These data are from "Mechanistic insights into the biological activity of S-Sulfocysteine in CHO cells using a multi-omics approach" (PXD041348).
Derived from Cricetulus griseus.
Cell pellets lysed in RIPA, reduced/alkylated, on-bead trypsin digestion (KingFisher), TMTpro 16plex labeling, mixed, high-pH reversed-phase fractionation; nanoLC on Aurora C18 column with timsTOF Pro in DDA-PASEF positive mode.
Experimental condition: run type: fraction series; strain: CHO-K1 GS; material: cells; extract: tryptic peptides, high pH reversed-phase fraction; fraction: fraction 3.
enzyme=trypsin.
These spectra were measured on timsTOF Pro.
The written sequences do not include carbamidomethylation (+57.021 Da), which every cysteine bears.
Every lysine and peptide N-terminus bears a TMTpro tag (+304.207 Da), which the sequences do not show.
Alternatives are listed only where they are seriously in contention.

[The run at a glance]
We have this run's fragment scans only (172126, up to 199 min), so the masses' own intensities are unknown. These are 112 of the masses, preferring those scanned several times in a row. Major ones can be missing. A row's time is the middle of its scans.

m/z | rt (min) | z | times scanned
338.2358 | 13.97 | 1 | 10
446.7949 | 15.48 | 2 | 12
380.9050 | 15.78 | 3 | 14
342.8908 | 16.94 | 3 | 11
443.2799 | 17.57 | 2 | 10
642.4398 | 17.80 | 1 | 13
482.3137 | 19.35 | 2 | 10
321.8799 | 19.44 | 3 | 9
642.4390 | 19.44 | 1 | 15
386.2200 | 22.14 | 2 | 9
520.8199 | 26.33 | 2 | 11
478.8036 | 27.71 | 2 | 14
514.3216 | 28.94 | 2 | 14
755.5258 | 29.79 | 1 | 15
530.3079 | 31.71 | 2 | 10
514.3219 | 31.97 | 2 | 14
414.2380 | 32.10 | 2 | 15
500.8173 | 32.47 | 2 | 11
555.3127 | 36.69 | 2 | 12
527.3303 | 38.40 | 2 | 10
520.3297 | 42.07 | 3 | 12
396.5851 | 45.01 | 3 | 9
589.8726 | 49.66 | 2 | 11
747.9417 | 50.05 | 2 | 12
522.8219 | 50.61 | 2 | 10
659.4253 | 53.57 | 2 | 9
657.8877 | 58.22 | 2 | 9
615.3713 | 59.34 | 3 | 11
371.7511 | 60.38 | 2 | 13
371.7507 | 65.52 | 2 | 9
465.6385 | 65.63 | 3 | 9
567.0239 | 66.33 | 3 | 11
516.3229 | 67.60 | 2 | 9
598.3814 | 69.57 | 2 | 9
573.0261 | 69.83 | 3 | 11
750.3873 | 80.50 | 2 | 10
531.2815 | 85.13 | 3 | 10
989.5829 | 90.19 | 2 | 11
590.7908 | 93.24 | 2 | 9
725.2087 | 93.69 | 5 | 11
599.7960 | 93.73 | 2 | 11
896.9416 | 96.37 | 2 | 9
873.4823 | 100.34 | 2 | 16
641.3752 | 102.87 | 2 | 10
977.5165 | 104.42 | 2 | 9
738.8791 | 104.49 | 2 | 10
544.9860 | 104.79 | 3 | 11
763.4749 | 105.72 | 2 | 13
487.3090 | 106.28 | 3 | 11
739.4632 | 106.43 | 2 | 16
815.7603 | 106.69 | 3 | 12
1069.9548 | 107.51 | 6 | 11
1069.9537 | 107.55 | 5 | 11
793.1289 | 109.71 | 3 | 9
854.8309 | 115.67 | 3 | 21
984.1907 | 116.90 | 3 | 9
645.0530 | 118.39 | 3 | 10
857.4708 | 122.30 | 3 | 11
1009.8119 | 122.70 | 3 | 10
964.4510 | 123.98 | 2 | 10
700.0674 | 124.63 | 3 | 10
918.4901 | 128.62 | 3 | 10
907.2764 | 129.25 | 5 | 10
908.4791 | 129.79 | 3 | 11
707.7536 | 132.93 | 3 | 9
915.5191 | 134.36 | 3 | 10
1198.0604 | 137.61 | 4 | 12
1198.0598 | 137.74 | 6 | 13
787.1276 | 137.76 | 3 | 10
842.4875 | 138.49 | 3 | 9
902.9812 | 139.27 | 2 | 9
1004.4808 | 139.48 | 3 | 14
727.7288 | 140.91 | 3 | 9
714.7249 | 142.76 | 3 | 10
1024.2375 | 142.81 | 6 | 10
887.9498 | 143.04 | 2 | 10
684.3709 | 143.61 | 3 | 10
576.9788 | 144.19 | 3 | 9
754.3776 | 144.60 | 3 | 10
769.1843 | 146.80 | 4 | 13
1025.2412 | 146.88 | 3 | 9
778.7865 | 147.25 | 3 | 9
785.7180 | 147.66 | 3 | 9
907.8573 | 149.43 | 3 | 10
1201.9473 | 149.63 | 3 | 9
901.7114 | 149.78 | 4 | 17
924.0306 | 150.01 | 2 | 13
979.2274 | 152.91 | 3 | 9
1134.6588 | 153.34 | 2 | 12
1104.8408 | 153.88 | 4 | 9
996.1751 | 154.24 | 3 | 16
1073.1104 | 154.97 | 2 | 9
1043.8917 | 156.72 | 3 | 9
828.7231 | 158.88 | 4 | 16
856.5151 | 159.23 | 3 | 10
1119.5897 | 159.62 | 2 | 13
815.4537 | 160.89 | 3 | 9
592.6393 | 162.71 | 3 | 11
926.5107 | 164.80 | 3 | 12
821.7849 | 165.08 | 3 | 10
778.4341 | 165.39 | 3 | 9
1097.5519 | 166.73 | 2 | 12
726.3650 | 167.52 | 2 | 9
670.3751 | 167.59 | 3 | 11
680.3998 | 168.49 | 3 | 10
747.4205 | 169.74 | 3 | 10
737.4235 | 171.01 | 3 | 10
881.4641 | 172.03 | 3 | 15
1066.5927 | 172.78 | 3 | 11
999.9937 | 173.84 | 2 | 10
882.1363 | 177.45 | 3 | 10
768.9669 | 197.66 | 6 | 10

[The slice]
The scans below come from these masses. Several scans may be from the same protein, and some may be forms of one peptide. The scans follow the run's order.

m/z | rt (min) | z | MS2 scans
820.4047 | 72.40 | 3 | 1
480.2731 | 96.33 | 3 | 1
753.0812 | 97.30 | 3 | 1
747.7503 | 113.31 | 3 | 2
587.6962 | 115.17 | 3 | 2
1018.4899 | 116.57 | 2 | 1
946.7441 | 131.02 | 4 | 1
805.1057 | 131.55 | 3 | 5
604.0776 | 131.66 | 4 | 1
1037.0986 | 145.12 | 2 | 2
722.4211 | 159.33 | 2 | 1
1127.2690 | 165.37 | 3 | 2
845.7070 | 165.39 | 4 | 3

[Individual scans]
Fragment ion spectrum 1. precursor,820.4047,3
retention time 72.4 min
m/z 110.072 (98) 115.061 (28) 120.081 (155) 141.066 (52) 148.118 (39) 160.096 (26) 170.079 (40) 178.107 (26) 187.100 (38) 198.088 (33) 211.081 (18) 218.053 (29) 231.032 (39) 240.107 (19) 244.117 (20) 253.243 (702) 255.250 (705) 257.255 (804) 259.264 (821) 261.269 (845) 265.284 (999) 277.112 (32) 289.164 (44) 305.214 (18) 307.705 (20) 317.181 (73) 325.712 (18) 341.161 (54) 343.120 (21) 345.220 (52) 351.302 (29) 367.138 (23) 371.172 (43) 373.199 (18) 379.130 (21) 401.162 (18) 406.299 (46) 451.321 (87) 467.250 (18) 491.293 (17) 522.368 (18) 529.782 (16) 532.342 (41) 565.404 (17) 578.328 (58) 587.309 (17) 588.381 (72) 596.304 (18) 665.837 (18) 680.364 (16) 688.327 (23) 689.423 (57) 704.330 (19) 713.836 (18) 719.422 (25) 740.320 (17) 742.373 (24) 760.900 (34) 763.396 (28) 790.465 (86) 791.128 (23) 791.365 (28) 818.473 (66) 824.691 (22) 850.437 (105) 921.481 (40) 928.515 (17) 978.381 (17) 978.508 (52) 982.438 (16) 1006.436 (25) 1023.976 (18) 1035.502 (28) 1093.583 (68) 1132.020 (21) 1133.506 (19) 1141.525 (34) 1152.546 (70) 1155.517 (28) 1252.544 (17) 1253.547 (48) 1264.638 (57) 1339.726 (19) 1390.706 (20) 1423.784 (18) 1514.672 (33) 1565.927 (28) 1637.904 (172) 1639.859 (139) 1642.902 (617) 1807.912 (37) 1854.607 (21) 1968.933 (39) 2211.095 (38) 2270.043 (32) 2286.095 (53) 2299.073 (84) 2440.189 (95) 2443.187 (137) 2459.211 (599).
Assignment: WSGQSAGGCGNFQETHK, 0.90
Peak identities:
110.072 imm. H
120.081 imm. F
305.214 whole tag
345.220 y3++
451.321 y1
491.293 b1
578.328 b2
588.381 y2
689.423 y3
704.330 y9-NH3++
763.396 b4
818.473 y4
850.437 b5
921.481 b6
928.515 y5-H2O
978.508 b7
1035.502 b8
1093.583 y6
1264.638 y8
1968.933 y16
2459.211 precursor

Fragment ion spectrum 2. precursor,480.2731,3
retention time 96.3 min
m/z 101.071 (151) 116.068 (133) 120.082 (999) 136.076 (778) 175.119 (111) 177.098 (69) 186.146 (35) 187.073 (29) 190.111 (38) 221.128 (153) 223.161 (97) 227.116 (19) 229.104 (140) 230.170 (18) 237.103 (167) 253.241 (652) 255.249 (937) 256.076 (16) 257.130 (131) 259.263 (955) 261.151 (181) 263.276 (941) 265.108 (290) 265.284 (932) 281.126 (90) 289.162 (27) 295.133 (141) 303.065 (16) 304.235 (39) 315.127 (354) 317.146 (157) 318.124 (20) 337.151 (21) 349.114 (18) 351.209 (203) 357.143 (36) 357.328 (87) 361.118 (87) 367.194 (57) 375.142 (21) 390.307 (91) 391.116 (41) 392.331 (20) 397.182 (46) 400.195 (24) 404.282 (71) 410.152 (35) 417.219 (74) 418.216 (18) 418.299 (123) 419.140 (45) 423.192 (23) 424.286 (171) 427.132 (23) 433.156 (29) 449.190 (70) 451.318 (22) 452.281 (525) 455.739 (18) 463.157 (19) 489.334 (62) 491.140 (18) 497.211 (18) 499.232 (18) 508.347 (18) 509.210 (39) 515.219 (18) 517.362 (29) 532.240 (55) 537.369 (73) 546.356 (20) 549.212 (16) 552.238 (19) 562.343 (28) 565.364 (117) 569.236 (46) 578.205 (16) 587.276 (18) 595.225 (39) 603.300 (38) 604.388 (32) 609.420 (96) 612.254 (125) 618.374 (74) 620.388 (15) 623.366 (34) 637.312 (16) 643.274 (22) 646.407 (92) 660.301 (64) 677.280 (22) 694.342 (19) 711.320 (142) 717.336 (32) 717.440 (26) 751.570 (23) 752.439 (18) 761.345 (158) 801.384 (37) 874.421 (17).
Assignment: FLITGADQNR, 0.99
Peak identities:
101.071 imm. Q
120.082 imm. F
175.119 y1
289.162 y2
400.195 y3-NH3
417.219 y3
424.286 a1
452.281 b1
515.219 y4-NH3
532.240 y4
537.369 a2
565.364 b2
643.274 y6-NH3
660.301 y6
761.345 y7
874.421 y8

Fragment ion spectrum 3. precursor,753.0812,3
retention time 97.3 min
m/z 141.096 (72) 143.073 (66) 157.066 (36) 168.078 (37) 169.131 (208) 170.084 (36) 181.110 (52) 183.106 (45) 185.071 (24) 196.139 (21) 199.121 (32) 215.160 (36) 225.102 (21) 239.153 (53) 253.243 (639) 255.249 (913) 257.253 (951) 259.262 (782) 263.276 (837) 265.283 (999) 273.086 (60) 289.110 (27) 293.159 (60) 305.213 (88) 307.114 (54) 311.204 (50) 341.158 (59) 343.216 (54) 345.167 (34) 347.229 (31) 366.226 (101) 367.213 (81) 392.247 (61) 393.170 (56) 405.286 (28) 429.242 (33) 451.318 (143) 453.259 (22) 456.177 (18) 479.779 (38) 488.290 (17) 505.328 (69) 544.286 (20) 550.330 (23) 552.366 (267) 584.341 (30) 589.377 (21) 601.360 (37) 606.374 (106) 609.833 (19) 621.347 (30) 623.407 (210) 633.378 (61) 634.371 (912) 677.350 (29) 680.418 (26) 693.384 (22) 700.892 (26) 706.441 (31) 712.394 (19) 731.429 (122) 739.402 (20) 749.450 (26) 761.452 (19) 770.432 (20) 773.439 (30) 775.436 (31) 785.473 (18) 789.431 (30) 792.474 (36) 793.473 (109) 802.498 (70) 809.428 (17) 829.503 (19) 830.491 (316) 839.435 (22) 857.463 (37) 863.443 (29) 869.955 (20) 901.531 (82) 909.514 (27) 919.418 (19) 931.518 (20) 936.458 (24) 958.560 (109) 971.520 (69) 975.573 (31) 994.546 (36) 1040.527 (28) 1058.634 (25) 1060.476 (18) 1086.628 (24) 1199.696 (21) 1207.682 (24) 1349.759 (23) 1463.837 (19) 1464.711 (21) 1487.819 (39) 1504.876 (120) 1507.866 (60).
Assignment: SLEPVAGQLSNSM[Oxidation]ATK, 0.99
Peak identities:
305.213 whole tag
392.247 b1
429.242 y5++
451.318 y1
505.328 b2
552.366 y2
606.374 a3
623.407 y3
634.371 b3
706.441 y4-CH4SO
731.429 b4
770.432 y4
793.473 y5-CH4SO
802.498 a5
830.491 b5
857.463 y5
901.531 b6
958.560 b7
971.520 y6
994.546 y7-CH4SO
1040.527 y7-H2O
1086.628 b8
1199.696 b9
1487.819 b12

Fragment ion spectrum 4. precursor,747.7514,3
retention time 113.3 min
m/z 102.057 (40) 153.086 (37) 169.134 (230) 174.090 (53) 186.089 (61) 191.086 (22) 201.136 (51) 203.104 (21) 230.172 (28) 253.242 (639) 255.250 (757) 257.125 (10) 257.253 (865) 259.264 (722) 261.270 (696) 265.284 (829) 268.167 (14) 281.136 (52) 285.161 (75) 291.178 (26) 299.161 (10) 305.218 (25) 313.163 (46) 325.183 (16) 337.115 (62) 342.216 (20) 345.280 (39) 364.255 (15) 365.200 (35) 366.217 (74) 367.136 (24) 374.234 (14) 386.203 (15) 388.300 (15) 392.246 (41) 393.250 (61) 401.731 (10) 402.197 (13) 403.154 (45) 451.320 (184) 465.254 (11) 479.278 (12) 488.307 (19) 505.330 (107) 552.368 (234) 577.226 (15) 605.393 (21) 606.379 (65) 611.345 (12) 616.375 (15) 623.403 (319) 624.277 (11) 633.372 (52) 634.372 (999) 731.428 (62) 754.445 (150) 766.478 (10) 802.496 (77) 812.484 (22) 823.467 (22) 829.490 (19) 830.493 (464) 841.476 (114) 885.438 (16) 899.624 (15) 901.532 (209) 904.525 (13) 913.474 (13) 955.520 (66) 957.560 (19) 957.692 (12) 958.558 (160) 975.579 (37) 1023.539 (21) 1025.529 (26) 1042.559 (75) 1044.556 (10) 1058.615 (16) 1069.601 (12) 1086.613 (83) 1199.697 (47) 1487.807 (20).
Against scan 3, the neutral mass is about 15.99 Da lighter. The peaks in common include that scan's b6, b7, b8, b9, b12, y1, y2 and y3. Moved by the same mass: scan 3's y4 to 754.445, y5 to 841.476, y6 to 955.520.
Assignment: SLEPVAGQLSNSMATK, 0.99
Peak identities:
257.125 internal AGQ
268.167 internal PVA
364.255 a1
386.203 internal GQLS
392.246 b1
402.197 internal LSNS
451.320 y1
505.330 b2
552.368 y2
605.393 y3-H2O
606.379 a3
623.403 y3
634.372 b3
731.428 b4
754.445 y4
802.496 a5
812.484 b5-H2O
823.467 y5-H2O
830.493 b5
841.476 y5
901.532 b6
955.520 y6
958.558 b7
1025.529 y7-NH3
1042.559 y7
1058.615 a8
1086.613 b8
1199.697 b9
1487.807 b12

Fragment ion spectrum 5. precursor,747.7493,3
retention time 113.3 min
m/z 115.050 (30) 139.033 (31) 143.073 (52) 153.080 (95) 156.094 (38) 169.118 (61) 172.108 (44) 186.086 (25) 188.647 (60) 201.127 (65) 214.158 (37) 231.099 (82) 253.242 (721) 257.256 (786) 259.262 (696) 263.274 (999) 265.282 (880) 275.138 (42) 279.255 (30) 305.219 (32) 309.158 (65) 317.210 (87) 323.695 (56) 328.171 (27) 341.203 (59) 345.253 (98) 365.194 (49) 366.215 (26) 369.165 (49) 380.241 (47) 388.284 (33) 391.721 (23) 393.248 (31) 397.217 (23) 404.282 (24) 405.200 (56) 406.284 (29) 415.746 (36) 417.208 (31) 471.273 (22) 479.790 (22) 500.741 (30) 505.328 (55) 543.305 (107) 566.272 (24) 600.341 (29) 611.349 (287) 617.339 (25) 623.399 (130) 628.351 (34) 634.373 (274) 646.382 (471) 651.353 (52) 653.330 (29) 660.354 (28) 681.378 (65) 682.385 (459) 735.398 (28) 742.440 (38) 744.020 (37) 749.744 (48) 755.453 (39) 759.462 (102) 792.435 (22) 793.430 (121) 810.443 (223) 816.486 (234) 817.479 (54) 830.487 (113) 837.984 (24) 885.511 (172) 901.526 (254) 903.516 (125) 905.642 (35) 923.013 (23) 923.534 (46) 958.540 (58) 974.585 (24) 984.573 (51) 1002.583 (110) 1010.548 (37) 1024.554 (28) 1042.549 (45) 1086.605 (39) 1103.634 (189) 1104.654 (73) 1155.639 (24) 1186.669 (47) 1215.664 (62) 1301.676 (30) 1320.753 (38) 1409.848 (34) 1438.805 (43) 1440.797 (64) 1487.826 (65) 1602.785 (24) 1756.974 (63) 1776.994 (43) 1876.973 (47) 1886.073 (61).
Same precursor as scan 4 and at about the same time. Recurring here: that scan's b3, b5, b6, b7, b8, b12, y3 and y7.
Assignment: SLEPVAGQLSNSMATK, 0.90
Peak identities:
505.328 b2
617.339 y15+++
623.399 y3
634.373 b3
830.487 b5
901.526 b6
958.540 b7
1024.554 y7-H2O
1042.549 y7
1086.605 b8
1155.639 y8
1487.826 b12
Probable co-eluting peptide: VNQIGSVTESIQACK (3+), giving y2 611.349, b3 646.382, y3 682.385, b4 759.462, y4 810.443, b5 816.486, b6 903.516, b7 1002.583, b8 1103.634

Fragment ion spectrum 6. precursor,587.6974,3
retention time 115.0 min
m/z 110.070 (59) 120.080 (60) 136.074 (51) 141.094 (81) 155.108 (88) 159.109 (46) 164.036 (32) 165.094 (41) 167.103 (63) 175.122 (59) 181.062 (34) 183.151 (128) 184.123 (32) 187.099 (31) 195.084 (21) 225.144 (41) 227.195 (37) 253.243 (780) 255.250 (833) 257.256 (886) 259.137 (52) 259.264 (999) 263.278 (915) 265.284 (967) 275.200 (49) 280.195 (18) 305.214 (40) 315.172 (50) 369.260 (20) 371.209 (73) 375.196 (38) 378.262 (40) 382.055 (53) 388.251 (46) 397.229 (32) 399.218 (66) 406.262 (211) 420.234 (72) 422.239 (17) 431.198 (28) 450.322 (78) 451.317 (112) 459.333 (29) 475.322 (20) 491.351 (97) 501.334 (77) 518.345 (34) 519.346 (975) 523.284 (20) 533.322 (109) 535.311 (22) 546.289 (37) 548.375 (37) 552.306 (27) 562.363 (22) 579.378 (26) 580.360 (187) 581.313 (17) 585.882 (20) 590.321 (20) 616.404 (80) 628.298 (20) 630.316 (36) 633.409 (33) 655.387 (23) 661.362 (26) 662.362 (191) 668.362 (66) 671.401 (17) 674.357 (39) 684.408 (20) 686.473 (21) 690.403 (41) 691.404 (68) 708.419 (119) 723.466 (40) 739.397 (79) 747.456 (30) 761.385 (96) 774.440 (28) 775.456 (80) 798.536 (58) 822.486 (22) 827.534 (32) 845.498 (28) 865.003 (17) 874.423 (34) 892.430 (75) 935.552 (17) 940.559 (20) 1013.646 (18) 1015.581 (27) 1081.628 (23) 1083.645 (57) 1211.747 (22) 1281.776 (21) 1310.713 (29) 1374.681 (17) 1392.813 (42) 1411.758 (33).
Assignment: TLPPINLQEK, 0.90
Peak identities:
305.214 whole tag
378.262 a1
406.262 b1
451.317 y1
491.351 a2
501.334 b2-H2O
519.346 b2
562.363 y2-H2O
580.360 y2
616.404 b3
690.403 y3-H2O
691.404 y3-NH3
708.419 y3
935.552 y5

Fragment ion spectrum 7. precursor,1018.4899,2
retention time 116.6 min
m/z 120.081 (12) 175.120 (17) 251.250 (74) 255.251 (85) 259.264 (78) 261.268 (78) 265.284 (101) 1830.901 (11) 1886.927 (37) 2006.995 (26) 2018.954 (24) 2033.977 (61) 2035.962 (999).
Assignment: SCQAMFQQINDSFR, 0.60
Peak identities:
120.081 imm. F
175.120 y1
2035.962 precursor

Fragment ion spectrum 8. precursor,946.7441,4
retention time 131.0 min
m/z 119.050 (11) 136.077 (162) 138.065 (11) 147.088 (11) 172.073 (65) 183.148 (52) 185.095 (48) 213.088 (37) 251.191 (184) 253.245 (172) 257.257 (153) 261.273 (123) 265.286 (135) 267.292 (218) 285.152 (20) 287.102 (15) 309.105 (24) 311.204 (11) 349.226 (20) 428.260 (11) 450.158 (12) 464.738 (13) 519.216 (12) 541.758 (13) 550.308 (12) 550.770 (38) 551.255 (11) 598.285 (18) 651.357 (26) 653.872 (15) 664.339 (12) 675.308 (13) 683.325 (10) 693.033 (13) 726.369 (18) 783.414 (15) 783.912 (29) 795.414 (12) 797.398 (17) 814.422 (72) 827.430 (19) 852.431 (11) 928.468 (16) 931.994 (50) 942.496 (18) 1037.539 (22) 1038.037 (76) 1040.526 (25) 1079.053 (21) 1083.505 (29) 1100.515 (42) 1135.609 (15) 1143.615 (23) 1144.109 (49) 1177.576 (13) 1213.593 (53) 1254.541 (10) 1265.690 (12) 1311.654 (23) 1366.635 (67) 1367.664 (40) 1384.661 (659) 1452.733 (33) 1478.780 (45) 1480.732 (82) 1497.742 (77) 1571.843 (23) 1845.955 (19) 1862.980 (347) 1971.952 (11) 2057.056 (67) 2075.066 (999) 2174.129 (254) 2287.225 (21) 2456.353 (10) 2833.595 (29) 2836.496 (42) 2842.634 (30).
Assignment: ASSTYNGDLNGLLVPDPLSSGDGNSTSKPGVR, 0.90
Peak identities:
136.077 imm. Y
172.073 internal NG
213.088 internal PD
285.152 internal LNG
428.260 y4
450.158 internal YNGD
550.308 b3
651.357 b4
653.872 y10++
783.414 y13++
783.912 y13++ iso1
814.422 b5
928.468 b6
931.994 y16++
942.496 precursor-NH3++++
1038.037 y18++
1079.053 y19-NH3++
1100.515 b8
1135.609 y20-NH3++
1144.109 y20++
1213.593 b9
1366.635 b11-H2O
1384.661 b11
1478.780 y12
1480.732 b12-NH3
1497.742 b12
1845.955 y16-NH3
1862.980 y16
2057.056 y18-H2O
2075.066 y18
2174.129 y19
2287.225 y20

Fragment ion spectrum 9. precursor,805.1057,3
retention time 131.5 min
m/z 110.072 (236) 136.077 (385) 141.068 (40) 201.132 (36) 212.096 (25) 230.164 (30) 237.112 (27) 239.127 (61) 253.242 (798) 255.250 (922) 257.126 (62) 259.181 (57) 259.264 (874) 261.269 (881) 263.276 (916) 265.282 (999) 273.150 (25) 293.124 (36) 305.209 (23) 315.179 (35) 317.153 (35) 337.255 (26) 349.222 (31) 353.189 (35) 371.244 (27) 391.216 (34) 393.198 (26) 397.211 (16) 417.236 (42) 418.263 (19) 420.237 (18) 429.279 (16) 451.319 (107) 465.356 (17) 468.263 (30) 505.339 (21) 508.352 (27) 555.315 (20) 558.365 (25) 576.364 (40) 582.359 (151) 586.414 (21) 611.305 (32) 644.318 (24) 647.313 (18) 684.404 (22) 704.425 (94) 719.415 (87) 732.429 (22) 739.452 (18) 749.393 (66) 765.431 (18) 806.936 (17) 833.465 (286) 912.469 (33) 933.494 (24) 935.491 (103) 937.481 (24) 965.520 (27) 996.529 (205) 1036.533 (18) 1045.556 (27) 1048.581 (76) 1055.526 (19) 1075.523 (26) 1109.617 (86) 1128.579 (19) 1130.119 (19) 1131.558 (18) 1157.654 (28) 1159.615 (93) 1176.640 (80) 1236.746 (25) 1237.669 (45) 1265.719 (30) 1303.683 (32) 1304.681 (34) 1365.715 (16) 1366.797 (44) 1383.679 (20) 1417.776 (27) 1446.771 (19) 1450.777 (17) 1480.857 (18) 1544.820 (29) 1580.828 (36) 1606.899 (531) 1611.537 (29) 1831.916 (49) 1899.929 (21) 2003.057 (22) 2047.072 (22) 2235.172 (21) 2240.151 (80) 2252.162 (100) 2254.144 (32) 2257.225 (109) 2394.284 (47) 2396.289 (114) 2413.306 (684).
Assignment: LGTQEYLQQLESHMK, 0.99
Peak identities:
110.072 imm. H
136.077 imm. Y
451.319 y1
558.365 b3-H2O
576.364 b3
582.359 y2
704.425 b4
719.415 y3
833.465 b5
935.491 y5
996.529 b6
1048.581 y6
1109.617 b7
1159.615 y7-NH3
1176.640 y7
1237.669 b8
1304.681 y8
1365.715 b9
1417.776 y9
1580.828 y10
1831.916 b13
2413.306 precursor

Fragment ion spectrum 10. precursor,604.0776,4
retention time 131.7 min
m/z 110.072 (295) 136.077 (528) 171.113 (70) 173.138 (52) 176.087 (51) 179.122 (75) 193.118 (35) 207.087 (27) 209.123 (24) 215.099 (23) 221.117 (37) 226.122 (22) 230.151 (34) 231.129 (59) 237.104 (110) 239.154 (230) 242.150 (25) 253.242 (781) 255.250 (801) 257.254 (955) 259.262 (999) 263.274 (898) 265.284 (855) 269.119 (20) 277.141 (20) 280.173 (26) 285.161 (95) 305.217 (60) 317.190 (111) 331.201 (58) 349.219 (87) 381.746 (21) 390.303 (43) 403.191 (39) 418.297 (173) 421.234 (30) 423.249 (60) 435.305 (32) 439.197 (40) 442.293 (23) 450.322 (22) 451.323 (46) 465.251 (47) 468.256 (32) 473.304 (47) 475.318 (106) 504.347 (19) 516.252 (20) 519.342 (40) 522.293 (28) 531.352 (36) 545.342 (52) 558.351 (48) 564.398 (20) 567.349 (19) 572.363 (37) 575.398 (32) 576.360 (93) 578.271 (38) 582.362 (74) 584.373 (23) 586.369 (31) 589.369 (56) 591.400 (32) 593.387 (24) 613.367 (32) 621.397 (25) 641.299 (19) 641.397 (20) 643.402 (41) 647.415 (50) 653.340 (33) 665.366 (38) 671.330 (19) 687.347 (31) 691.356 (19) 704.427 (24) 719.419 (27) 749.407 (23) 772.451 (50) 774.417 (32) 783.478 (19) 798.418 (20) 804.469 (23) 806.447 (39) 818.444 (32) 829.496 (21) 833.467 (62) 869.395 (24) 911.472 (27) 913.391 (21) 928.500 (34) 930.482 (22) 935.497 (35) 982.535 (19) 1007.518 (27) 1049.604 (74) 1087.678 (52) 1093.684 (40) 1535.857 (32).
The same neutral mass as scan 9, at another charge and at about the same time. Shared peaks include that scan's b3, b4, b5, y1, y2, y3 and y5.
Assignment: LGTQEYLQQLESHMK, 0.99
Peak identities:
110.072 imm. H
136.077 imm. Y
305.217 whole tag
390.303 a1
418.297 b1
451.323 y1
468.256 y5++
475.318 b2
558.351 b3-H2O
576.360 b3
582.362 y2
704.427 b4
719.419 y3
806.447 y4
833.467 b5
935.497 y5

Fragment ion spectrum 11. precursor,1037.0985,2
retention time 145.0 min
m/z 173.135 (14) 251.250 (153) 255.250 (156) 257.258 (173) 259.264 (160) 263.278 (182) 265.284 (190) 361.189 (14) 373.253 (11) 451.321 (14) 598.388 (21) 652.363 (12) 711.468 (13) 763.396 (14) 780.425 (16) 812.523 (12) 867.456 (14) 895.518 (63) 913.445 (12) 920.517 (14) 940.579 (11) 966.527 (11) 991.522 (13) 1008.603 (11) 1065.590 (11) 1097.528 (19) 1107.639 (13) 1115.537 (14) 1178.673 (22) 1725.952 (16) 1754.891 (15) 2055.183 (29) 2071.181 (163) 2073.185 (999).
Assignment: EAFQSVVLPAFEK, 0.90
Peak identities:
451.321 y1
652.363 b3
763.396 b4-NH3
780.425 b4
867.456 b5
895.518 y5
966.527 b6
1008.603 y6
1065.590 b7
1178.673 b8
2073.185 precursor

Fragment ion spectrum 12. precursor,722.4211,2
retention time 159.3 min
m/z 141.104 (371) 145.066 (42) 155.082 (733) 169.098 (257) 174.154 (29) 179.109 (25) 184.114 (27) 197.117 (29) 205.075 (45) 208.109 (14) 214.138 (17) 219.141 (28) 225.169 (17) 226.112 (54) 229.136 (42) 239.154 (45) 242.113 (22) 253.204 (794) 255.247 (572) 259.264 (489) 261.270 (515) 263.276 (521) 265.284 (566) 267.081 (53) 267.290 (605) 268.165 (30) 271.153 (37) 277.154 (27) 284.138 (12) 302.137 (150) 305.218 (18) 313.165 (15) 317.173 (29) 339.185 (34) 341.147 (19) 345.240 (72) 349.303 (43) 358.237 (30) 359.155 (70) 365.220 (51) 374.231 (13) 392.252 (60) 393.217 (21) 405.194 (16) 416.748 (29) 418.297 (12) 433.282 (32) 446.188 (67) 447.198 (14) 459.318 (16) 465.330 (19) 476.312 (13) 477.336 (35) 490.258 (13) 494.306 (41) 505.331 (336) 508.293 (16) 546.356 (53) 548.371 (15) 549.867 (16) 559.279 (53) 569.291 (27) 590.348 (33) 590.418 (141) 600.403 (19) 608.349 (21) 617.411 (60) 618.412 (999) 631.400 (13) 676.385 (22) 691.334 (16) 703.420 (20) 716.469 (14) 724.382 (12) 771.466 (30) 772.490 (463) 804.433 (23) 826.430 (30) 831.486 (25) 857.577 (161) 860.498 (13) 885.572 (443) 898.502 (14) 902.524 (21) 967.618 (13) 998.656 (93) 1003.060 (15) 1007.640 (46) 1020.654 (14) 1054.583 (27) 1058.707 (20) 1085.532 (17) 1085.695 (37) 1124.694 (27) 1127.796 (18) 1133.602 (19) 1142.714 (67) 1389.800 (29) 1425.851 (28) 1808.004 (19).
Assignment: SLLPGLLSGPAD, 0.99
Peak identities:
242.113 internal SGP
268.165 internal LPG
302.137 y3
341.147 y4-H2O
359.155 y4
392.252 b1
446.188 y5
477.336 a2
505.331 b2
559.279 y6
590.418 a3
600.403 b3-H2O
618.412 b3
772.490 b5
826.430 y9
857.577 a6
885.572 b6
998.656 b7
1085.695 b8
1124.694 b9-H2O
1142.714 b9

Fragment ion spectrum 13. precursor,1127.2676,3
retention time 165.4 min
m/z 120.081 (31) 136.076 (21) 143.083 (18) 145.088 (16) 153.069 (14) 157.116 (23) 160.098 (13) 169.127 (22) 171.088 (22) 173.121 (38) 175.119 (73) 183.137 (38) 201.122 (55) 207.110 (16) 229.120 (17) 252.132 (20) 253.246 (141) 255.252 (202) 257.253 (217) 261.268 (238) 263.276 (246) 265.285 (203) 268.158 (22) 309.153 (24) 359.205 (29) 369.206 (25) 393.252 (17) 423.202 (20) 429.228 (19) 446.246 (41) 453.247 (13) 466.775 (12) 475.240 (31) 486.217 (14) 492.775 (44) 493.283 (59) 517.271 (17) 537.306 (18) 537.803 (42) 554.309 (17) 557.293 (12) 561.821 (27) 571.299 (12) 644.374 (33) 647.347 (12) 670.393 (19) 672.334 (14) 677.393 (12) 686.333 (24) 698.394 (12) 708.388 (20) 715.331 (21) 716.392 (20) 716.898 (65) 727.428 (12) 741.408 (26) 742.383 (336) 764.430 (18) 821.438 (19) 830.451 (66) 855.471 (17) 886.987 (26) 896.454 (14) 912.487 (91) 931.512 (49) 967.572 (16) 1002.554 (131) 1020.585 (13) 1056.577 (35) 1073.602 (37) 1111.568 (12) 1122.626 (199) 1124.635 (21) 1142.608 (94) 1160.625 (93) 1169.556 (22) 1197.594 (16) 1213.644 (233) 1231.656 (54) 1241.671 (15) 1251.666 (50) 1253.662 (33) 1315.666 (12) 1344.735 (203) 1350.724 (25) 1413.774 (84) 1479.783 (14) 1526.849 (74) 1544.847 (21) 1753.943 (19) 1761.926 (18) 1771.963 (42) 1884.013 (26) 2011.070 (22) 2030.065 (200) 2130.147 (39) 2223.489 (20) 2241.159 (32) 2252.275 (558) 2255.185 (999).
Assignment: GPGQVSTAASALSLDLQEVEPLGLPQASPSR, 0.99
Peak identities:
175.119 y1
359.205 y3
486.217 internal DLQE
517.271 y5
561.821 y11++
644.374 b4
742.383 y7
855.471 y8
912.487 y9
931.512 b7
1002.554 b8
1056.577 b9-NH3
1073.602 b9
1122.626 y11
1142.608 b10-H2O
1160.625 b10
1213.644 b11-H2O
1231.656 b11
1251.666 y12
1344.735 b12
1350.724 y13
1413.774 b13-H2O
1479.783 y14
1526.849 b14-H2O
1544.847 b14
1884.013 b17-NH3
2030.065 b18
2241.159 b20-NH3

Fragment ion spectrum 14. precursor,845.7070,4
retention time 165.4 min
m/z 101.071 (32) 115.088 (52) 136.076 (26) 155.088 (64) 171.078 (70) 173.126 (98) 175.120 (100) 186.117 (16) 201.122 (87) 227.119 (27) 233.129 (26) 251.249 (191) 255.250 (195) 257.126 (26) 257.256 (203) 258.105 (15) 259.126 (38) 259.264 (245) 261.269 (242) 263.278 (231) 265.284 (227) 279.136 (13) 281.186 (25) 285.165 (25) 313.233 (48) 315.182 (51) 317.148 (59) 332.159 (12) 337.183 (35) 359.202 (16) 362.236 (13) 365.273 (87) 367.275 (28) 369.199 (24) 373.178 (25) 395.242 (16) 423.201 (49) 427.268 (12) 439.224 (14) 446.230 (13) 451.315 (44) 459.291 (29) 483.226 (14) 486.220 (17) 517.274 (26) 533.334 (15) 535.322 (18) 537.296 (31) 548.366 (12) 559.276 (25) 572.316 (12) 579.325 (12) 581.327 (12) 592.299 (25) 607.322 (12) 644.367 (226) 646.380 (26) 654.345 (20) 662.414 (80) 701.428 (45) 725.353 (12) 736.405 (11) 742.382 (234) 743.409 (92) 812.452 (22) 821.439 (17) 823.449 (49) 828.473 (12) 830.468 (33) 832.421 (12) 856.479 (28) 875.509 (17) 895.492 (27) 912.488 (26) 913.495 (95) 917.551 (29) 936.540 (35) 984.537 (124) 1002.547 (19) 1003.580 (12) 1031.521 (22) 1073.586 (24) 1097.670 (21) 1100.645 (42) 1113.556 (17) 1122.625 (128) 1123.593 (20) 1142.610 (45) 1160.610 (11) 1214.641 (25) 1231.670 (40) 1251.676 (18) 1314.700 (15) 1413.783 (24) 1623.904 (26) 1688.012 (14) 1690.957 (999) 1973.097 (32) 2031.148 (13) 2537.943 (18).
The same neutral mass as scan 13, in a different charge state and at about the same time. Recurring here: scan 13's b11, y1, y3, y5, y7, y9, y11 and y12.
Assignment: GPGQVSTAASALSLDLQEVEPLGLPQASPSR, 0.99
Peak identities:
101.071 imm. Q
175.120 y1
359.202 y3
362.236 b1
446.230 y4
459.291 b2
486.220 internal DLQE
517.274 y5
644.367 b4
725.353 y7-NH3
742.382 y7
812.452 b6-H2O
830.468 b6
912.488 y9
913.495 b7-H2O
984.537 b8-H2O
1002.547 b8
1073.586 b9
1122.625 y11
1142.610 b10-H2O
1160.610 b10
1214.641 b11-NH3
1231.670 b11
1251.676 y12
1413.783 b13-H2O

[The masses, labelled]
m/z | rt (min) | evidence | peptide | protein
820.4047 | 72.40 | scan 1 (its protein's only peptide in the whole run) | WSGQSAGGCGNFQETHK | Capn7 (rests on one peptide)
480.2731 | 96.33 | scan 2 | FLITGADQNR | Edc4
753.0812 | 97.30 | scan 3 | SLEPVAGQLSNSM[Oxidation]ATK | Edc4
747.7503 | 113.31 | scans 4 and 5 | SLEPVAGQLSNSMATK | Edc4
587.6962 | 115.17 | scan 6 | TLPPINLQEK | Edc4
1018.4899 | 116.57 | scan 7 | SCQAMFQQINDSFR (uncertain) | Edc4, if the peptide is right
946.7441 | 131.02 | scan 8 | ASSTYNGDLNGLLVPDPLSSGDGNSTSKPGVR | Edc4
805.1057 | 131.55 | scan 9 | LGTQEYLQQLESHMK | Edc4
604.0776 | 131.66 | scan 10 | LGTQEYLQQLESHMK | Edc4
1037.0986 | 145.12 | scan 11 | EAFQSVVLPAFEK | Edc4
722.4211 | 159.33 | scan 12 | SLLPGLLSGPAD | Edc4
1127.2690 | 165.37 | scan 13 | GPGQVSTAASALSLDLQEVEPLGLPQASPSR | Edc4
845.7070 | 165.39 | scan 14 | GPGQVSTAASALSLDLQEVEPLGLPQASPSR | Edc4

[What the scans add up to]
- Scans 2, 3, 4, 5, 6, 8, 9, 10, 11, 12, 13 and 14: 8 peptides of Enhancer of mRNA-decapping protein 4 (Edc4, A0A9J7FMR8). These scans cover residues 36-77, 369-378, 697-708, 714-744, 1077-1092, 1135-1147 and 1162-1176 of its 1420 residues. Scan 7 may belong here too.